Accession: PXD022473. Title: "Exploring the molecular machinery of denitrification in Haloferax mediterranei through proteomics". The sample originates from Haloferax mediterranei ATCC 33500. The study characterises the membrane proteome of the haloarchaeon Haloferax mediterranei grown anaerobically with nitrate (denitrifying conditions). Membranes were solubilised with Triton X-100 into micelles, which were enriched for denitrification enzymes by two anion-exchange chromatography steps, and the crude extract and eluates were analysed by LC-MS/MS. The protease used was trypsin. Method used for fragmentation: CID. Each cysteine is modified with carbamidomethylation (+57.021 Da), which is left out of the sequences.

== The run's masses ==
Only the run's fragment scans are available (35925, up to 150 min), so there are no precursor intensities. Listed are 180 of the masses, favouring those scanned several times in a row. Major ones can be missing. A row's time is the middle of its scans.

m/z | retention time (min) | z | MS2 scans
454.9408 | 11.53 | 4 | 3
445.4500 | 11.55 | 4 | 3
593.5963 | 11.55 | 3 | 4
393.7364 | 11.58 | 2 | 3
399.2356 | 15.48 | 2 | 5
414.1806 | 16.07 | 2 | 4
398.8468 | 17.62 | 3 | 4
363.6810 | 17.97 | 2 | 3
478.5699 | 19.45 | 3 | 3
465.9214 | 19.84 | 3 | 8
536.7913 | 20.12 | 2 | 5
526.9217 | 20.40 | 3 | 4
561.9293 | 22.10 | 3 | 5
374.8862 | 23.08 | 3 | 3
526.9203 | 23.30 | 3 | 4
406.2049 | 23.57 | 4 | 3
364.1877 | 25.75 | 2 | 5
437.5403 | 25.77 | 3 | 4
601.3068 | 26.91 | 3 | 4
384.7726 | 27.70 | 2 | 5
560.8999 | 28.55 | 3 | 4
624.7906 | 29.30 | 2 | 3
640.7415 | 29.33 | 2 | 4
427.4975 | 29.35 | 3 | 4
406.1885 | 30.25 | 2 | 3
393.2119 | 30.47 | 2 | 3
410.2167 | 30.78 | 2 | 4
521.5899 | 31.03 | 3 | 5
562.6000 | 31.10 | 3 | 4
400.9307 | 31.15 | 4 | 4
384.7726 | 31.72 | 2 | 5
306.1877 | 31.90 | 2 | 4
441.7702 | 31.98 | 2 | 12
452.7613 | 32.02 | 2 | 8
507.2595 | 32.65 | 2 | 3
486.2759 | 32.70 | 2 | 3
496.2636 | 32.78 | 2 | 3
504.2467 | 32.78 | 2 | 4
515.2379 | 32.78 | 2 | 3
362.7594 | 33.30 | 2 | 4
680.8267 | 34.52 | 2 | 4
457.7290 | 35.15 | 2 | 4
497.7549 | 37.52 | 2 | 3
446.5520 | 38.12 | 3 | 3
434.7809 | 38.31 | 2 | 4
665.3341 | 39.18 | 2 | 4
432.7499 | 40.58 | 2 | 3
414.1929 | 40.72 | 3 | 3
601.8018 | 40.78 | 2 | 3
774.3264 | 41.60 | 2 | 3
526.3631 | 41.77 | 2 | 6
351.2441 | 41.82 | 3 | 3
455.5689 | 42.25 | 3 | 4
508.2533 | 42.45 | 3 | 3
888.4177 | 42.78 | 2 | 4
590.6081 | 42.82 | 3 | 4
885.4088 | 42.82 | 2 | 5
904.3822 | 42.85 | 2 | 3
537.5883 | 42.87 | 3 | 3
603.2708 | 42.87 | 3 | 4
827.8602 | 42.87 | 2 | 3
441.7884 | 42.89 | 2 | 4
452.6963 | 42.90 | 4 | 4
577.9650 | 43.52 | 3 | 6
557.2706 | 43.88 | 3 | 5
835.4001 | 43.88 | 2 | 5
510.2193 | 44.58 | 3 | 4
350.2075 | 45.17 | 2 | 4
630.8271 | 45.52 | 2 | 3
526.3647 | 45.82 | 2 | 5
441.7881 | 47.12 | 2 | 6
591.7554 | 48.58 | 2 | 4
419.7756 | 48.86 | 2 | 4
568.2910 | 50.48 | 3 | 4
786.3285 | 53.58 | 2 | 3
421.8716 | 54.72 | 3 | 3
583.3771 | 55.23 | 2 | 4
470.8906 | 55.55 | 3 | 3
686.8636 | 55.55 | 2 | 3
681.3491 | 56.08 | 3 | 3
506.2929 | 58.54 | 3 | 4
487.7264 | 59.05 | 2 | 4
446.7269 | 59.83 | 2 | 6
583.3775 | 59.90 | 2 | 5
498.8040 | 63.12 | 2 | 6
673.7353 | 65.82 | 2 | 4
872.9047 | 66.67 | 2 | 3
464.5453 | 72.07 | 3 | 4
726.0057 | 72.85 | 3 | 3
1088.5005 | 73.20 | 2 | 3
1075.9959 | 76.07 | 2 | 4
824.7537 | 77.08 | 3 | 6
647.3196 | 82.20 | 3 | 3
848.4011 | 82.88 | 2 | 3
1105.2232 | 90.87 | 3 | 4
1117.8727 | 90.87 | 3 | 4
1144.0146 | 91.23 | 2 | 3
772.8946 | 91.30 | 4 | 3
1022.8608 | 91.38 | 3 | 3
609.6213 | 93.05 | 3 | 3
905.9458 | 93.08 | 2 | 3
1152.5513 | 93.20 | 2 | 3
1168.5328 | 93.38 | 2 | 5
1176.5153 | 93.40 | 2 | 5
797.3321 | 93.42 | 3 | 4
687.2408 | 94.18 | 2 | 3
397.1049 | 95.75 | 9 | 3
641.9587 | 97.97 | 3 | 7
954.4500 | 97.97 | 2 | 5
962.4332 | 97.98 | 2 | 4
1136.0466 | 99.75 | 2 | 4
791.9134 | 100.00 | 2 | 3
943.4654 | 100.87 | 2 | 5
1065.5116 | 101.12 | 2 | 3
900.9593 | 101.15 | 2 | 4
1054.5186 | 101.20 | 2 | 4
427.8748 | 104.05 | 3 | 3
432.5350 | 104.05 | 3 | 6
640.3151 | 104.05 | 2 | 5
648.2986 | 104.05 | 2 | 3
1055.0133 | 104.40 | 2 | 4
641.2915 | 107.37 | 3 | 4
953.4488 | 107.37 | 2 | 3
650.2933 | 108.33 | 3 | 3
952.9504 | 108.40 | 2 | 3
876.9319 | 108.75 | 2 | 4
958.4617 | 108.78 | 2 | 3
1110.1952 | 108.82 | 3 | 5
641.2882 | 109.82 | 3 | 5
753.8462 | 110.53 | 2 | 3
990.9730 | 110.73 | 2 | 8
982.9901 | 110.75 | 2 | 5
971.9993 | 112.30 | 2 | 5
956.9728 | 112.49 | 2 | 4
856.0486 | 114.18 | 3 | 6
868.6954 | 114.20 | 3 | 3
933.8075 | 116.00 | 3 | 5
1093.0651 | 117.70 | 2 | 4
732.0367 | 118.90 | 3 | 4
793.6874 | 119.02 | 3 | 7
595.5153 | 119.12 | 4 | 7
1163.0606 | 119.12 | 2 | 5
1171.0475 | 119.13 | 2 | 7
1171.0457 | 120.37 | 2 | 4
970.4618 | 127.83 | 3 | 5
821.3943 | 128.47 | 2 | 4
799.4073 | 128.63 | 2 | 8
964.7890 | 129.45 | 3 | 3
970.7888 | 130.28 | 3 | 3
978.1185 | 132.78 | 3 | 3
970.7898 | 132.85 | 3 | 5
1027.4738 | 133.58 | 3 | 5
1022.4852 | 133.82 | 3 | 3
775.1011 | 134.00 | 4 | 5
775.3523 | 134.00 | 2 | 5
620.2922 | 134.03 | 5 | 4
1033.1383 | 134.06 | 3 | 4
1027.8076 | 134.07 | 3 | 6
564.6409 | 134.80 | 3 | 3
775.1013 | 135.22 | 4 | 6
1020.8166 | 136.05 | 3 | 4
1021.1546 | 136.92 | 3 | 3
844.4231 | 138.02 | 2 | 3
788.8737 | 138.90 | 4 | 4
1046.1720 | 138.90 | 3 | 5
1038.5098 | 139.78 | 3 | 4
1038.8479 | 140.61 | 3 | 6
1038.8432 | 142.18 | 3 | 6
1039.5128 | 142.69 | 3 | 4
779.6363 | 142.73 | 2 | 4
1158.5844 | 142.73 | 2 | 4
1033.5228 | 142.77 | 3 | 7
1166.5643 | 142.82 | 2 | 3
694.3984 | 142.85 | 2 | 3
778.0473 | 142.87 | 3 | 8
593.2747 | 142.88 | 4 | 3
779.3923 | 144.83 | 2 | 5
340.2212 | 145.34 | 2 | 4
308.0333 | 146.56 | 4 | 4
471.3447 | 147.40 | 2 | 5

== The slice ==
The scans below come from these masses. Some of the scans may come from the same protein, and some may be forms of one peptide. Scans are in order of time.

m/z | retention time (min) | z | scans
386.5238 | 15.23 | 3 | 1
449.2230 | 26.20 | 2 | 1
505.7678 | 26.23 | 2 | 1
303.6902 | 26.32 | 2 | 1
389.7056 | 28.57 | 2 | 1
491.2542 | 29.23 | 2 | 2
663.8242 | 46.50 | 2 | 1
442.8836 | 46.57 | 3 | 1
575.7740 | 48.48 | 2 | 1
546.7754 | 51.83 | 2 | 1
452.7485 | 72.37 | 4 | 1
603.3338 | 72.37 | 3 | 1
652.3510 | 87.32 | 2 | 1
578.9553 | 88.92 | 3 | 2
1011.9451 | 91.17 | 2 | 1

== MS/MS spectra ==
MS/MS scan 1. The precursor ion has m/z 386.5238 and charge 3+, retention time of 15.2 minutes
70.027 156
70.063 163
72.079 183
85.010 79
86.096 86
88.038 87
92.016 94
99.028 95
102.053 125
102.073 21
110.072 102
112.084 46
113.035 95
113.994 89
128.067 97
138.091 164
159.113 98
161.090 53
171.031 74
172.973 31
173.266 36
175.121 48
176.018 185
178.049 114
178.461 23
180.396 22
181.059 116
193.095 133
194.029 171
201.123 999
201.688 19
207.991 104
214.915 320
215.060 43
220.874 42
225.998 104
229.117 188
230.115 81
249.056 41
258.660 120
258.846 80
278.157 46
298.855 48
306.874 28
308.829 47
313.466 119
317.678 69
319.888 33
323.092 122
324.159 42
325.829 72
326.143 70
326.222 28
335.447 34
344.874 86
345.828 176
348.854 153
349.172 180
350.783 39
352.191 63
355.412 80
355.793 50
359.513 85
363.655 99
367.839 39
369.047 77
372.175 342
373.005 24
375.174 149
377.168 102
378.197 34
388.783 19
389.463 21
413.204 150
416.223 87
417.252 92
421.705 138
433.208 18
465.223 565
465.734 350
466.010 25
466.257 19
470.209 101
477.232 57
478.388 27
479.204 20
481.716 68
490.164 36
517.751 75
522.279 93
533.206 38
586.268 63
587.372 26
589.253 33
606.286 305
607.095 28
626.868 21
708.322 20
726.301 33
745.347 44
Peptide: DLSVHESQSR (0.99)
Source protein: Metal-dependent carboxypeptidase (HFX_0384, I3R1L0)
What each peak is: Imm-V (72.079); Imm-L/I (86.096); a1 (88.038); Imm-E (102.053); Imm-H (110.072); y1 (175.121); a2 (201.123); b2 (229.117); y4-H2O++ (230.115); y6-NH3++ (363.655); y6++ (372.175); y7++ (421.705); y8++ (465.223); y4 (477.232); y5-NH3 (589.253); y5 (606.286)

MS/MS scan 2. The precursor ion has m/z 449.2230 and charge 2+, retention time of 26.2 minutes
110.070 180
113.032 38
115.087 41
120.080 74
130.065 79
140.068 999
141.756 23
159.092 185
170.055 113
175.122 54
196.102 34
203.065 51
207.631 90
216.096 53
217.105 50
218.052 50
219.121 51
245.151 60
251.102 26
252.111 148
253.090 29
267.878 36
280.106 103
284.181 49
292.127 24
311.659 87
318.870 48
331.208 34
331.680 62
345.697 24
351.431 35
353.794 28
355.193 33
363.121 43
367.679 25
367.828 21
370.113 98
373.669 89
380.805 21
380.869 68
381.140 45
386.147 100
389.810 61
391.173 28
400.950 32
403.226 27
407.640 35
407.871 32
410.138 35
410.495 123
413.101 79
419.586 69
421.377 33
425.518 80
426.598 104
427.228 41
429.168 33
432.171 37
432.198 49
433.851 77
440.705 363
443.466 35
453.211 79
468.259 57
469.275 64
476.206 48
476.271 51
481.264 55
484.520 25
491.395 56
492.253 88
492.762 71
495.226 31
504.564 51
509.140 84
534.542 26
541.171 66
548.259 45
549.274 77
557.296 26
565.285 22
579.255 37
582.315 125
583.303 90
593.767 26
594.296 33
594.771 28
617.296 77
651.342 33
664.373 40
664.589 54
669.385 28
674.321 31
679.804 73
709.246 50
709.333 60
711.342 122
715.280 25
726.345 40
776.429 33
Peptide: WENHVGR (0.75)
Source protein: Metal-dependent carboxypeptidase (HFX_0384, I3R1L0), if the peptide is right
What each peak is: Imm-H (110.070); Imm-W (159.092); y1 (175.122); y3 (331.208); precursor-NH3++ (440.705); y4 (468.259); y5-NH3 (565.285); y5 (582.315); y6 (711.342)

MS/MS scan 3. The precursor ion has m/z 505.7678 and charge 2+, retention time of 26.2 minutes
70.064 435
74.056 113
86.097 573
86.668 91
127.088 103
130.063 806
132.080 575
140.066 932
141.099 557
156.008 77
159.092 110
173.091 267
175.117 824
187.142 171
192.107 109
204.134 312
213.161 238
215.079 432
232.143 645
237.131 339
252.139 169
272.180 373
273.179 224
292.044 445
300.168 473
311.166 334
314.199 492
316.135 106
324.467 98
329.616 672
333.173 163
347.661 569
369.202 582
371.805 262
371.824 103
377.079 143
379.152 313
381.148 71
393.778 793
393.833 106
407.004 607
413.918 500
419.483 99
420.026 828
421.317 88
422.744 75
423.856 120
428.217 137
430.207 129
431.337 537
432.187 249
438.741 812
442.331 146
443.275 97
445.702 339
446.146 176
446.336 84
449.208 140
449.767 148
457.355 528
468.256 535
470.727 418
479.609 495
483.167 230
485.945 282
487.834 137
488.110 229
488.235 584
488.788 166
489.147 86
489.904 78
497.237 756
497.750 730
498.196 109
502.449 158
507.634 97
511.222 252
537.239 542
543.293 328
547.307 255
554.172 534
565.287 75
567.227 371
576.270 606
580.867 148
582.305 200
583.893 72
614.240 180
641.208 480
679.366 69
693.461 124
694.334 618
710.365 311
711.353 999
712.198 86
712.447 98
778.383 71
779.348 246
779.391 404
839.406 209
Peptide: LWENHVGR (0.75)
Source protein: Metal-dependent carboxypeptidase (HFX_0384, I3R1L0), if the peptide is right
What each peak is: Imm-L/I (86.097); Imm-W (159.092); y1 (175.117); y2 (232.143); a2 (272.180); b2 (300.168); y6-NH3++ (347.661); y5-NH3 (565.287); y5 (582.305); y6-NH3 (694.334); y6 (711.353); b6 (779.391)

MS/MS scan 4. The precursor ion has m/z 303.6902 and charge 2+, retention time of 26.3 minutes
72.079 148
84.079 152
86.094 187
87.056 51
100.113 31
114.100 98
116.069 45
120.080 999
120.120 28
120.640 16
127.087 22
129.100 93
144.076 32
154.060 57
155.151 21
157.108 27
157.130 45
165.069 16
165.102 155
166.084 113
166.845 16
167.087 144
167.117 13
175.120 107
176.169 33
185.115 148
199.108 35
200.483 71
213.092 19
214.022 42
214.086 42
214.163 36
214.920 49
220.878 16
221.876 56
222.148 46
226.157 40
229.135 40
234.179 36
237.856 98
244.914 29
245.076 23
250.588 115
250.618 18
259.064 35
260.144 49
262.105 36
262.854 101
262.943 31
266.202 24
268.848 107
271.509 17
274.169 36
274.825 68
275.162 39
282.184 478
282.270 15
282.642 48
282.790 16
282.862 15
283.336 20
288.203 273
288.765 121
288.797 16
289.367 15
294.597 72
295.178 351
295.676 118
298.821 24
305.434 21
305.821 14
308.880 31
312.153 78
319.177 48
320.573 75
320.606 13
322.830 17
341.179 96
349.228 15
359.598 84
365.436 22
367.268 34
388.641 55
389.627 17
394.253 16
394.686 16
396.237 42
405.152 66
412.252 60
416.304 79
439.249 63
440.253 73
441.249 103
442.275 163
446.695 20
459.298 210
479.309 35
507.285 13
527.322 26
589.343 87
Peptide: no peptide assigned

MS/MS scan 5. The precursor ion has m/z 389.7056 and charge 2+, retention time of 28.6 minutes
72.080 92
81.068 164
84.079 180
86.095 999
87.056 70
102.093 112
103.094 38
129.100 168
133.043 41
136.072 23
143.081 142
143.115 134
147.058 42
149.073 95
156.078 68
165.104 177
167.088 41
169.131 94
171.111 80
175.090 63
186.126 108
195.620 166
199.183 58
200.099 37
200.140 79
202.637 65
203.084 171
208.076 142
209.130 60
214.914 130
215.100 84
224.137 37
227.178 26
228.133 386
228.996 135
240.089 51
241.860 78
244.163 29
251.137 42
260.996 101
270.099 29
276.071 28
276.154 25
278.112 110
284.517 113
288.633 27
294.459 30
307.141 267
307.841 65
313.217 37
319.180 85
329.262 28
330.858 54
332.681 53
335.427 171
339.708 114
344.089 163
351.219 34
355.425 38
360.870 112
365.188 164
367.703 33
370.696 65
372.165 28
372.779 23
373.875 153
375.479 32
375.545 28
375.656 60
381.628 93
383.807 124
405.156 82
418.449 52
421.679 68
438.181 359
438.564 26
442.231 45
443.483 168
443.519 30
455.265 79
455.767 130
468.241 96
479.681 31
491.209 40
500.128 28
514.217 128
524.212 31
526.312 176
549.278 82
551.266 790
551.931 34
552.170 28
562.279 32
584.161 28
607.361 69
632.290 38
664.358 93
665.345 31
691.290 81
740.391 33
Peptide: GGIIMCK (0.90)
Source protein: Serine hydroxymethyltransferase (glyA, A0A059TY94)
What each peak is: Imm-K-NH3 (84.079); Imm-L/I (86.095); a2 (87.056); Imm-C(cam) (133.043); a3 (200.140); b3 (228.133); y2 (307.141); y5++ (332.681); y3 (438.181); y4 (551.266); b6 (632.290); y5 (664.358)

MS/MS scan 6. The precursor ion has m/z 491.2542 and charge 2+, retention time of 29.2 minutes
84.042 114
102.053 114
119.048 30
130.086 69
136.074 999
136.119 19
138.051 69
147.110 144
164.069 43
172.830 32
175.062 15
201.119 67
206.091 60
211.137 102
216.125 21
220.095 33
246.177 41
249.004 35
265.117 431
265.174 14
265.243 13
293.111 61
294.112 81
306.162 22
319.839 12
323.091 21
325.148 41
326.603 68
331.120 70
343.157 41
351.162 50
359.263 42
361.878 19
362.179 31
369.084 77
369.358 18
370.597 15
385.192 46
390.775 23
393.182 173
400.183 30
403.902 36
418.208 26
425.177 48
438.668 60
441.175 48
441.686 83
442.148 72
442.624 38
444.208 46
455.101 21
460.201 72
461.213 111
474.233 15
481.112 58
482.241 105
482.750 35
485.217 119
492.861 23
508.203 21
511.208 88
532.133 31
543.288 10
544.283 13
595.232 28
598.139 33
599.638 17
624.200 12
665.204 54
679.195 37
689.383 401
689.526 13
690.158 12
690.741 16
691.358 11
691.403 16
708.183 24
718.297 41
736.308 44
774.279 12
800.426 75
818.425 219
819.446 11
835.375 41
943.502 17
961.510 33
Peptide: YETNDLVK (0.90)
Source protein: Metal-dependent carboxypeptidase (HFX_0384, I3R1L0)
What each peak is: Imm-E (102.053); y1-NH3 (130.086); Imm-Y (136.074); y1 (147.110); y2 (246.177); a2 (265.117); b2 (293.111); int TND (331.120); int NDL (343.157); y3 (359.263); int TNDL (444.208); precursor-H2O++ (482.241); b4 (508.203); y6 (689.383); b6-H2O (718.297); b6 (736.308); y7-H2O (800.426); y7 (818.425); b7 (835.375)

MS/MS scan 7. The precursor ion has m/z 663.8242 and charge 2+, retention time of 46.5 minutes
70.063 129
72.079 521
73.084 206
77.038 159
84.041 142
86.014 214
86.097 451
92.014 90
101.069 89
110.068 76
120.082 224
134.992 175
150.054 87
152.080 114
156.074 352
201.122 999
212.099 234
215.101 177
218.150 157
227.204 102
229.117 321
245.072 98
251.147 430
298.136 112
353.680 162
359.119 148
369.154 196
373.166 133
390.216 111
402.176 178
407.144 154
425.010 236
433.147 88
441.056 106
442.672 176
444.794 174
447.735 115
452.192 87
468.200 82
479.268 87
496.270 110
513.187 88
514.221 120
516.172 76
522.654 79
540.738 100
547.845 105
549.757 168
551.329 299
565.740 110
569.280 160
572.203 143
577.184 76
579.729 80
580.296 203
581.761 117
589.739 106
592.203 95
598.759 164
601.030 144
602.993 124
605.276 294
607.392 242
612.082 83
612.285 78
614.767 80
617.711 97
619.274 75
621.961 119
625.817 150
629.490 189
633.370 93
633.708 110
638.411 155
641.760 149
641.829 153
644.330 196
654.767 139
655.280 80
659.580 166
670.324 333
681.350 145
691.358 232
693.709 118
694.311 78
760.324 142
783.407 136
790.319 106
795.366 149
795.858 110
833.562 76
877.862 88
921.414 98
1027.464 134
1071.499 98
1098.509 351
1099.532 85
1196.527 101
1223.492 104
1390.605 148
Peptide: VEADELTYHLH (0.99)
Source protein: Metal-dependent carboxypeptidase (HFX_0384, I3R1L0)
What each peak is: Imm-V (72.079); Imm-L/I (86.097); Imm-H (110.068); y1 (156.074); a2 (201.122); b2 (229.117); y2-H2O (251.147); int TYH (402.176); y9++ (549.757); y4 (569.280); y10-H2O++ (605.276); y5 (670.324); y6 (783.407); b8 (921.414); y8 (1027.464); y9 (1098.509)

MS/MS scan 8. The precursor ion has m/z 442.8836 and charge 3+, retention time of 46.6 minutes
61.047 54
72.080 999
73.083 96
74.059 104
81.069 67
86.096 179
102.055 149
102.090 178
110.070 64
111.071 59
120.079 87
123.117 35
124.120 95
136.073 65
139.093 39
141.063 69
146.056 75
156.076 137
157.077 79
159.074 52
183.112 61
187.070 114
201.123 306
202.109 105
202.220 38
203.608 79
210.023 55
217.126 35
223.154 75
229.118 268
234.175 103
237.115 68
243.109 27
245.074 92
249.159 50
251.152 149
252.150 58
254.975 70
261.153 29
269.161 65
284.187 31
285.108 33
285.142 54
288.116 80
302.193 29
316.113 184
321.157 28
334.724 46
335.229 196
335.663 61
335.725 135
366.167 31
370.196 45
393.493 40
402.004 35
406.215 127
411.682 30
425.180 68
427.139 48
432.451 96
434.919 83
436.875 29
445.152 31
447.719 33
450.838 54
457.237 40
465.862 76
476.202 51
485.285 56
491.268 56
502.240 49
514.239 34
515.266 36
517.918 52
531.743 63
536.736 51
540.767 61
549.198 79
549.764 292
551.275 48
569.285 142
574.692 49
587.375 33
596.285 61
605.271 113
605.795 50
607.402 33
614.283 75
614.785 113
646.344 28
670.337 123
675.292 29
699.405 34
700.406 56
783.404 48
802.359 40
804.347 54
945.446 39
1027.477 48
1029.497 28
The same neutral mass as scan 7, at another charge and at about the same time. Shared peaks include that scan's b2, y1, y4, y5, y6, y8 and y9++.
Peptide: VEADELTYHLH (0.99)
Source protein: Metal-dependent carboxypeptidase (HFX_0384, I3R1L0)
What each peak is: Imm-V (72.080); Imm-V iso1 (73.083); Imm-T (74.059); Imm-L/I (86.096); Imm-E (102.055); Imm-H (110.070); Imm-Y (136.073); y1 (156.076); a2 (201.123); b2 (229.118); y2 (269.161); y4++ (285.142); int EAD (316.113); y5++ (335.663); y3 (406.215); precursor-H2O+++ (436.875); int EADE (445.152); y7-H2O++ (447.719); y8++ (514.239); y9-H2O++ (540.767); y9++ (549.764); y4 (569.285); y10-H2O++ (605.271); y10++ (614.283); y5 (670.337); y6 (783.404); y8 (1027.477)

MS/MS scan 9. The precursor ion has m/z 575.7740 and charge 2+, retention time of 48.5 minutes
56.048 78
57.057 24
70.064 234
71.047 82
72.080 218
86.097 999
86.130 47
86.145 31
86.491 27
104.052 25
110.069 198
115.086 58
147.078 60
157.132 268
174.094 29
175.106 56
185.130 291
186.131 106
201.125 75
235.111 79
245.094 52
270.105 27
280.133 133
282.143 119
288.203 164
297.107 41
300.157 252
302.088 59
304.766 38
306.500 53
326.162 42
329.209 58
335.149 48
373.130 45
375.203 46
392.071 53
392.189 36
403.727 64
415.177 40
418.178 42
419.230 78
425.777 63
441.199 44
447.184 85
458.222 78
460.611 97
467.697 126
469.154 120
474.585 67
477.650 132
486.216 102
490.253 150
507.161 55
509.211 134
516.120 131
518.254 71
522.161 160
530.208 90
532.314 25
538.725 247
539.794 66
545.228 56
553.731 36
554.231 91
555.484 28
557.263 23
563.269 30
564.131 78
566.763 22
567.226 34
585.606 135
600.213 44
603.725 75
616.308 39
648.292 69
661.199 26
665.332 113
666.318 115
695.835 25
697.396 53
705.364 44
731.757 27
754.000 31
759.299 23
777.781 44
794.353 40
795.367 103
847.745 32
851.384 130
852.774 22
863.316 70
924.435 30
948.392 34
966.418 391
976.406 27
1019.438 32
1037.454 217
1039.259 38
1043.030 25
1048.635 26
Peptide: IADGEFDDLR (0.99)
Source protein: Metal-dependent carboxypeptidase (HFX_0384, I3R1L0)
What each peak is: Imm-L/I (86.097); a2 (157.132); b2 (185.130); b3-H2O (282.143); y2 (288.203); b3 (300.157); a5 (458.222); b5 (486.216); y4 (518.254); precursor-H2O++ (566.763); y5-NH3 (648.292); y5 (665.332); y6 (794.353); y7 (851.384); y8-H2O (948.392); y8 (966.418); b9 (976.406); y9-H2O (1019.438); y9 (1037.454)

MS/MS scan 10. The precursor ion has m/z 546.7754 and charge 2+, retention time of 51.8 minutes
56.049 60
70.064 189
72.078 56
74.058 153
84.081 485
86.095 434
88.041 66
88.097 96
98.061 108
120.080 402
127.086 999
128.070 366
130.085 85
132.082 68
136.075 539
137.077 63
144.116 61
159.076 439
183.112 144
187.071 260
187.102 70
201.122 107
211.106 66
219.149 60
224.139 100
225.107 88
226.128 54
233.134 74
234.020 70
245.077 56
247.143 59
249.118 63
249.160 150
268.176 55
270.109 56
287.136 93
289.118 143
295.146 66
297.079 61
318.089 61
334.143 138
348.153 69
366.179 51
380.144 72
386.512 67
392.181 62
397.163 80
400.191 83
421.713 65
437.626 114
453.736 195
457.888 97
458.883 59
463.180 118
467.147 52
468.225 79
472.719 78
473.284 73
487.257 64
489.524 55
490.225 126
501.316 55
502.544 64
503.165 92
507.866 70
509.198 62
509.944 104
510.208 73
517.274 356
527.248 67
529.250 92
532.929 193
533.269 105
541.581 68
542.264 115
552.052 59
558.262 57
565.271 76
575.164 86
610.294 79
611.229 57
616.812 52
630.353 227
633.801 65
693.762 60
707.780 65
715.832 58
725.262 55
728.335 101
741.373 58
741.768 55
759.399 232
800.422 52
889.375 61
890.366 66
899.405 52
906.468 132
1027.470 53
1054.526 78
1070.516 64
Peptide: DAFEIVNER (0.90)
Source protein: Small ribosomal subunit protein uS7 (rps7, I3R1G8)
What each peak is: Imm-V (72.078); Imm-L/I (86.095); Imm-F (120.080); a2 (159.076); b2 (187.071); y2-NH3 (287.136); b3 (334.143); int AFE (348.153); y3-H2O (400.191); y7++ (453.736); b4 (463.180); y4 (517.274); b5-H2O (558.262); y5 (630.353); y6 (759.399); y7 (906.468)

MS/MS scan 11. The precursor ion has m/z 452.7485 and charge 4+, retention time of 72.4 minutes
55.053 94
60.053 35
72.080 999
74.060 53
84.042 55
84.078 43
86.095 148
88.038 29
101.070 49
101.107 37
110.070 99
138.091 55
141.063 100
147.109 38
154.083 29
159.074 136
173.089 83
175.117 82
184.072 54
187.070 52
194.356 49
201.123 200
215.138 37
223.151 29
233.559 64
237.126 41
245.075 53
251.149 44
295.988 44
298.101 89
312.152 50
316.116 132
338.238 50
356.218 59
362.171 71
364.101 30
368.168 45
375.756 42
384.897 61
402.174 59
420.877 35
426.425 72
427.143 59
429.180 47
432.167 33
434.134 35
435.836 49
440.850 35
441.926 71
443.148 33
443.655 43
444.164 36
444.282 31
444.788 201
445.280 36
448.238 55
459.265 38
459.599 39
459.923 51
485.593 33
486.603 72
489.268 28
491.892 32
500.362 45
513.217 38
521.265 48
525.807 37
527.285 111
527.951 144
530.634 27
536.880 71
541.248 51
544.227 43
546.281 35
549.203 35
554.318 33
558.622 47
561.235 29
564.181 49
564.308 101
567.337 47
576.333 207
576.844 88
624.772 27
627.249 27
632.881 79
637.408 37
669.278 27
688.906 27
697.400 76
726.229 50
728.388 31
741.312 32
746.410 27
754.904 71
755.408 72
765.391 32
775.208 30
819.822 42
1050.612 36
Relative to scan 8, the neutral mass is about 481.34 Da heavier. Shifted by that mass, divided by the ion's charge: scan 8's y1 to 637.408 (y5 here), y4 to 1050.612 (y8 here), y4++ to 525.807 (y8++ here), y5++ to 576.333 (y9++ here), y8++ to 754.904 (y12++ here).
Peptide: VEADELTYHLHIVIR (0.99)
Source protein: Metal-dependent carboxypeptidase (HFX_0384, I3R1L0)
What each peak is: Imm-V (72.080); Imm-T (74.060); Imm-L/I (86.095); Imm-D (88.038); Imm-H (110.070); y1 (175.117); a2 (201.123); y6++ (375.756); int TYH (402.174); y7++ (444.282); precursor-H2O++++ (448.238); y4 (500.362); y8++ (525.807); y13+++ (527.285); b5 (544.227); y9-H2O++ (567.337); y9++ (576.333); y10++ (632.881); y5 (637.408); y11++ (697.400); y12-NH3++ (746.410); y12++ (754.904); y12++ iso1 (755.408); y8 (1050.612)

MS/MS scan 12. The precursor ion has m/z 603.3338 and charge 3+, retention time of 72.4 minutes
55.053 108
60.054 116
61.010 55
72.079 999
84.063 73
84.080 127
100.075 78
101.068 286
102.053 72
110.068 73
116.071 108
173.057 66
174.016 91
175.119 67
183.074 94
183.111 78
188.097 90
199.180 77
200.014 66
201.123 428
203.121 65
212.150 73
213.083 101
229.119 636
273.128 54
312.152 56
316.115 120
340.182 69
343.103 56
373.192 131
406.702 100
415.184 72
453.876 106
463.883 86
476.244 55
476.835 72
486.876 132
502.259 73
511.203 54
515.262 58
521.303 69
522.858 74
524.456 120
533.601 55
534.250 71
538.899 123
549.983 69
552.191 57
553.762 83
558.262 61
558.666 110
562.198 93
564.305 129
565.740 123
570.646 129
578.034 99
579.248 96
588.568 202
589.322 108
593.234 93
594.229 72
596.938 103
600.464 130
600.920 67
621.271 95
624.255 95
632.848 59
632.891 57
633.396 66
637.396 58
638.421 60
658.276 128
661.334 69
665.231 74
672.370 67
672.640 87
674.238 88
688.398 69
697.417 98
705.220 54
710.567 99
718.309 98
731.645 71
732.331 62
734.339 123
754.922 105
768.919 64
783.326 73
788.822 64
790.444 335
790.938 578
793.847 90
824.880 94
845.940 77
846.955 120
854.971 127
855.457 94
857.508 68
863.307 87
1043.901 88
The same neutral mass as scan 11, at another charge and at about the same time. Shared peaks include that scan's y1, y10++ and y11++.
Peptide: VEADELTYHLHIVIR (0.90)
Source protein: Metal-dependent carboxypeptidase (HFX_0384, I3R1L0)
What each peak is: Imm-V (72.079); Imm-H (110.068); y1 (175.119); a2 (201.123); b2 (229.119); int EAD (316.115); b4 (415.184); y10++ (632.891); y10++ iso1 (633.396); y11-H2O++ (688.398); y11++ (697.417); y12++ (754.922); y13++ (790.444); y14-H2O++ (845.940); y14++ (854.971)

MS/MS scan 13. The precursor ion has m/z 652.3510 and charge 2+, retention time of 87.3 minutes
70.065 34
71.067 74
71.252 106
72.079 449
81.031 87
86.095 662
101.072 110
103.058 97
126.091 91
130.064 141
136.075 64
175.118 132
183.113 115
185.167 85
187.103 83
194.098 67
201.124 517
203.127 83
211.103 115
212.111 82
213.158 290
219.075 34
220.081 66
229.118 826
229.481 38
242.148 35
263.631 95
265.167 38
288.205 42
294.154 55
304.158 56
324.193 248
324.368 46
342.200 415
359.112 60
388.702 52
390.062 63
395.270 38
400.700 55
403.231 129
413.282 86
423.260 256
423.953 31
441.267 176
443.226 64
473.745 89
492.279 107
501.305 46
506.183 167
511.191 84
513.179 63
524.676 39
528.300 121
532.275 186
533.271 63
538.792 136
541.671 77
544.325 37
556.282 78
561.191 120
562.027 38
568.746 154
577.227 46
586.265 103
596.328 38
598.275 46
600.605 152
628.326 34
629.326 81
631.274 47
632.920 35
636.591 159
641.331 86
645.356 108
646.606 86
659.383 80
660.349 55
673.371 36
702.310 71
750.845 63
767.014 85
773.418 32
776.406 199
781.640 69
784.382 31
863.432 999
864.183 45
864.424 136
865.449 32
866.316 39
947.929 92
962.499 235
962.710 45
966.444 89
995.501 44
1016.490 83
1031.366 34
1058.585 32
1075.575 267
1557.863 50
Peptide: EVLVSMIEDIR (0.99)
Source protein: Metal-dependent carboxypeptidase (HFX_0384, I3R1L0)
What each peak is: Imm-V (72.079); Imm-L/I (86.095); y1 (175.118); a2 (201.124); int VL (213.158); b2 (229.118); y2 (288.205); b3-H2O (324.193); b3 (342.200); y6++ (388.702); y3 (403.231); b4-H2O (423.260); b4 (441.267); b5 (528.300); y4 (532.275); y5-NH3 (628.326); b6-H2O (641.331); y5 (645.356); y6 (776.406); y7 (863.432); y8 (962.499); b9 (1016.490); y9 (1075.575)

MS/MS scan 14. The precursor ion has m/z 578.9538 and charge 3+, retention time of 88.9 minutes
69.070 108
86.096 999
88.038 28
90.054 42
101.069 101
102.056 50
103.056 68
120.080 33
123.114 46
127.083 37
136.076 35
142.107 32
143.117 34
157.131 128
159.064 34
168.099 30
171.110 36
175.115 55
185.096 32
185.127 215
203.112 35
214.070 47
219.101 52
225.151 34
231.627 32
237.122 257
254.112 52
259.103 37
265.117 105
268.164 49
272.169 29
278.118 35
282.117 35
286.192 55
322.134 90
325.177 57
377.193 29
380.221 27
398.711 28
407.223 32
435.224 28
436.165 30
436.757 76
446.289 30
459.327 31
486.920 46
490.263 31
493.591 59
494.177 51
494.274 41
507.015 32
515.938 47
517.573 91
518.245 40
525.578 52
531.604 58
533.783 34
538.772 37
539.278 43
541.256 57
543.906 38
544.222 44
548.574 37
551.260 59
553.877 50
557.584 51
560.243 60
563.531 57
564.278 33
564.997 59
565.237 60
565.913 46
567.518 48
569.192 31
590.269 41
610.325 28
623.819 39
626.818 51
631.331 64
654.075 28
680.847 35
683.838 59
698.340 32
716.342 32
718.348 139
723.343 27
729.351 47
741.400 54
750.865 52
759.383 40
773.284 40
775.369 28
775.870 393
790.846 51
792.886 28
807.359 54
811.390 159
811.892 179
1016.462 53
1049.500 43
Peptide: IADGEFDDLREWLR (0.90)
Source protein: Metal-dependent carboxypeptidase (HFX_0384, I3R1L0)
What each peak is: Imm-L/I (86.096); Imm-E (102.056); Imm-F (120.080); a2 (157.131); b2 (185.127); y5++ (380.221); y6++ (436.757); y7++ (494.274); y10-H2O++ (680.847); y11++ (718.348); y12++ (775.870); y13++ (811.390); y13++ iso1 (811.892)

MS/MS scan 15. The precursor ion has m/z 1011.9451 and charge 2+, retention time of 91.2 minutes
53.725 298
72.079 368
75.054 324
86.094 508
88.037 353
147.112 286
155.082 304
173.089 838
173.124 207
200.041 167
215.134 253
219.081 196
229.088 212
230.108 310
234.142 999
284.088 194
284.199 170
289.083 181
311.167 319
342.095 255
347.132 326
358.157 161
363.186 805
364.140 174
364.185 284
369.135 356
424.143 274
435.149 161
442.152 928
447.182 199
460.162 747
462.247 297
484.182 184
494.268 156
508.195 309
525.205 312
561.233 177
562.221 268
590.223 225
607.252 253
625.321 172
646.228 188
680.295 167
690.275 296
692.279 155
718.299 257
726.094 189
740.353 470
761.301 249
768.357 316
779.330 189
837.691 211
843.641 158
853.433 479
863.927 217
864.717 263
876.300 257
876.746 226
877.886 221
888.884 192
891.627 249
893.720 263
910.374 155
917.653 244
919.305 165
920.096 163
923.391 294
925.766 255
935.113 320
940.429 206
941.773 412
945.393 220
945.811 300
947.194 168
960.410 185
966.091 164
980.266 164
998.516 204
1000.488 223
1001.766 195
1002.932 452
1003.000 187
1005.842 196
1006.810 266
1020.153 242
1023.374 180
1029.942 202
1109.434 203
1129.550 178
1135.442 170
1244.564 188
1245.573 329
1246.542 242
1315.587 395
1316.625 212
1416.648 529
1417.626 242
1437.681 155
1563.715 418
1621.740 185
Peptide: ATGDDFTADEFIDYVESK (0.99)
Source protein: Metal-dependent carboxypeptidase (HFX_0384, I3R1L0)
What each peak is: Imm-V (72.079); Imm-L/I (86.094); y1 (147.112); b2-H2O (155.082); b2 (173.089); y2 (234.142); y3 (363.186); int GDDF (435.149); b5-H2O (442.152); b5 (460.162); y4 (462.247); y5 (625.321); b7-H2O (690.275); y6 (740.353); b8-H2O (761.301); b8 (779.330); y7 (853.433); y15-NH3++ (888.884); y8 (1000.488); precursor-H2O++ (1002.932); b10 (1023.374); y9 (1129.550); y10 (1244.564); y11 (1315.587); y12 (1416.648); y13 (1563.715)

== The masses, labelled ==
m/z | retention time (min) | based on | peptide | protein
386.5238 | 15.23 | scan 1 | DLSVHESQSR | Metal-dependent carboxypeptidase (I3R1L0)
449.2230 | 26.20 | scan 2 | WENHVGR (uncertain) | Metal-dependent carboxypeptidase (I3R1L0), if the peptide is right
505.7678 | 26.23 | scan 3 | LWENHVGR (uncertain) | Metal-dependent carboxypeptidase (I3R1L0), if the peptide is right
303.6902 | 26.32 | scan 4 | unassigned | -
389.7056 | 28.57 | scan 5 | GGIIMCK | glyA
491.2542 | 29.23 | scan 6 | YETNDLVK | Metal-dependent carboxypeptidase (I3R1L0)
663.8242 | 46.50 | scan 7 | VEADELTYHLH | Metal-dependent carboxypeptidase (I3R1L0)
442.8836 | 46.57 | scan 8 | VEADELTYHLH | Metal-dependent carboxypeptidase (I3R1L0)
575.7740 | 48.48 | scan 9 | IADGEFDDLR | Metal-dependent carboxypeptidase (I3R1L0)
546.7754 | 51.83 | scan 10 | DAFEIVNER | rps7
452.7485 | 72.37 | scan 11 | VEADELTYHLHIVIR | Metal-dependent carboxypeptidase (I3R1L0)
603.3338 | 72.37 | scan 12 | VEADELTYHLHIVIR | Metal-dependent carboxypeptidase (I3R1L0)
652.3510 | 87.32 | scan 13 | EVLVSMIEDIR | Metal-dependent carboxypeptidase (I3R1L0)
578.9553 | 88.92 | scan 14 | IADGEFDDLREWLR | Metal-dependent carboxypeptidase (I3R1L0)
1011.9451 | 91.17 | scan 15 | ATGDDFTADEFIDYVESK | Metal-dependent carboxypeptidase (I3R1L0)

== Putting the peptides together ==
- Scans 1, 6, 7, 8, 9, 11, 12, 13, 14 and 15: 8 peptides of Metal-dependent carboxypeptidase (HFX_0384, I3R1L0). These scans cover residues 182-192, 292-301, 350-364, 446-459, 469-476 and 478-495 of its 502 residues. Scans 2 and 3 may belong here too.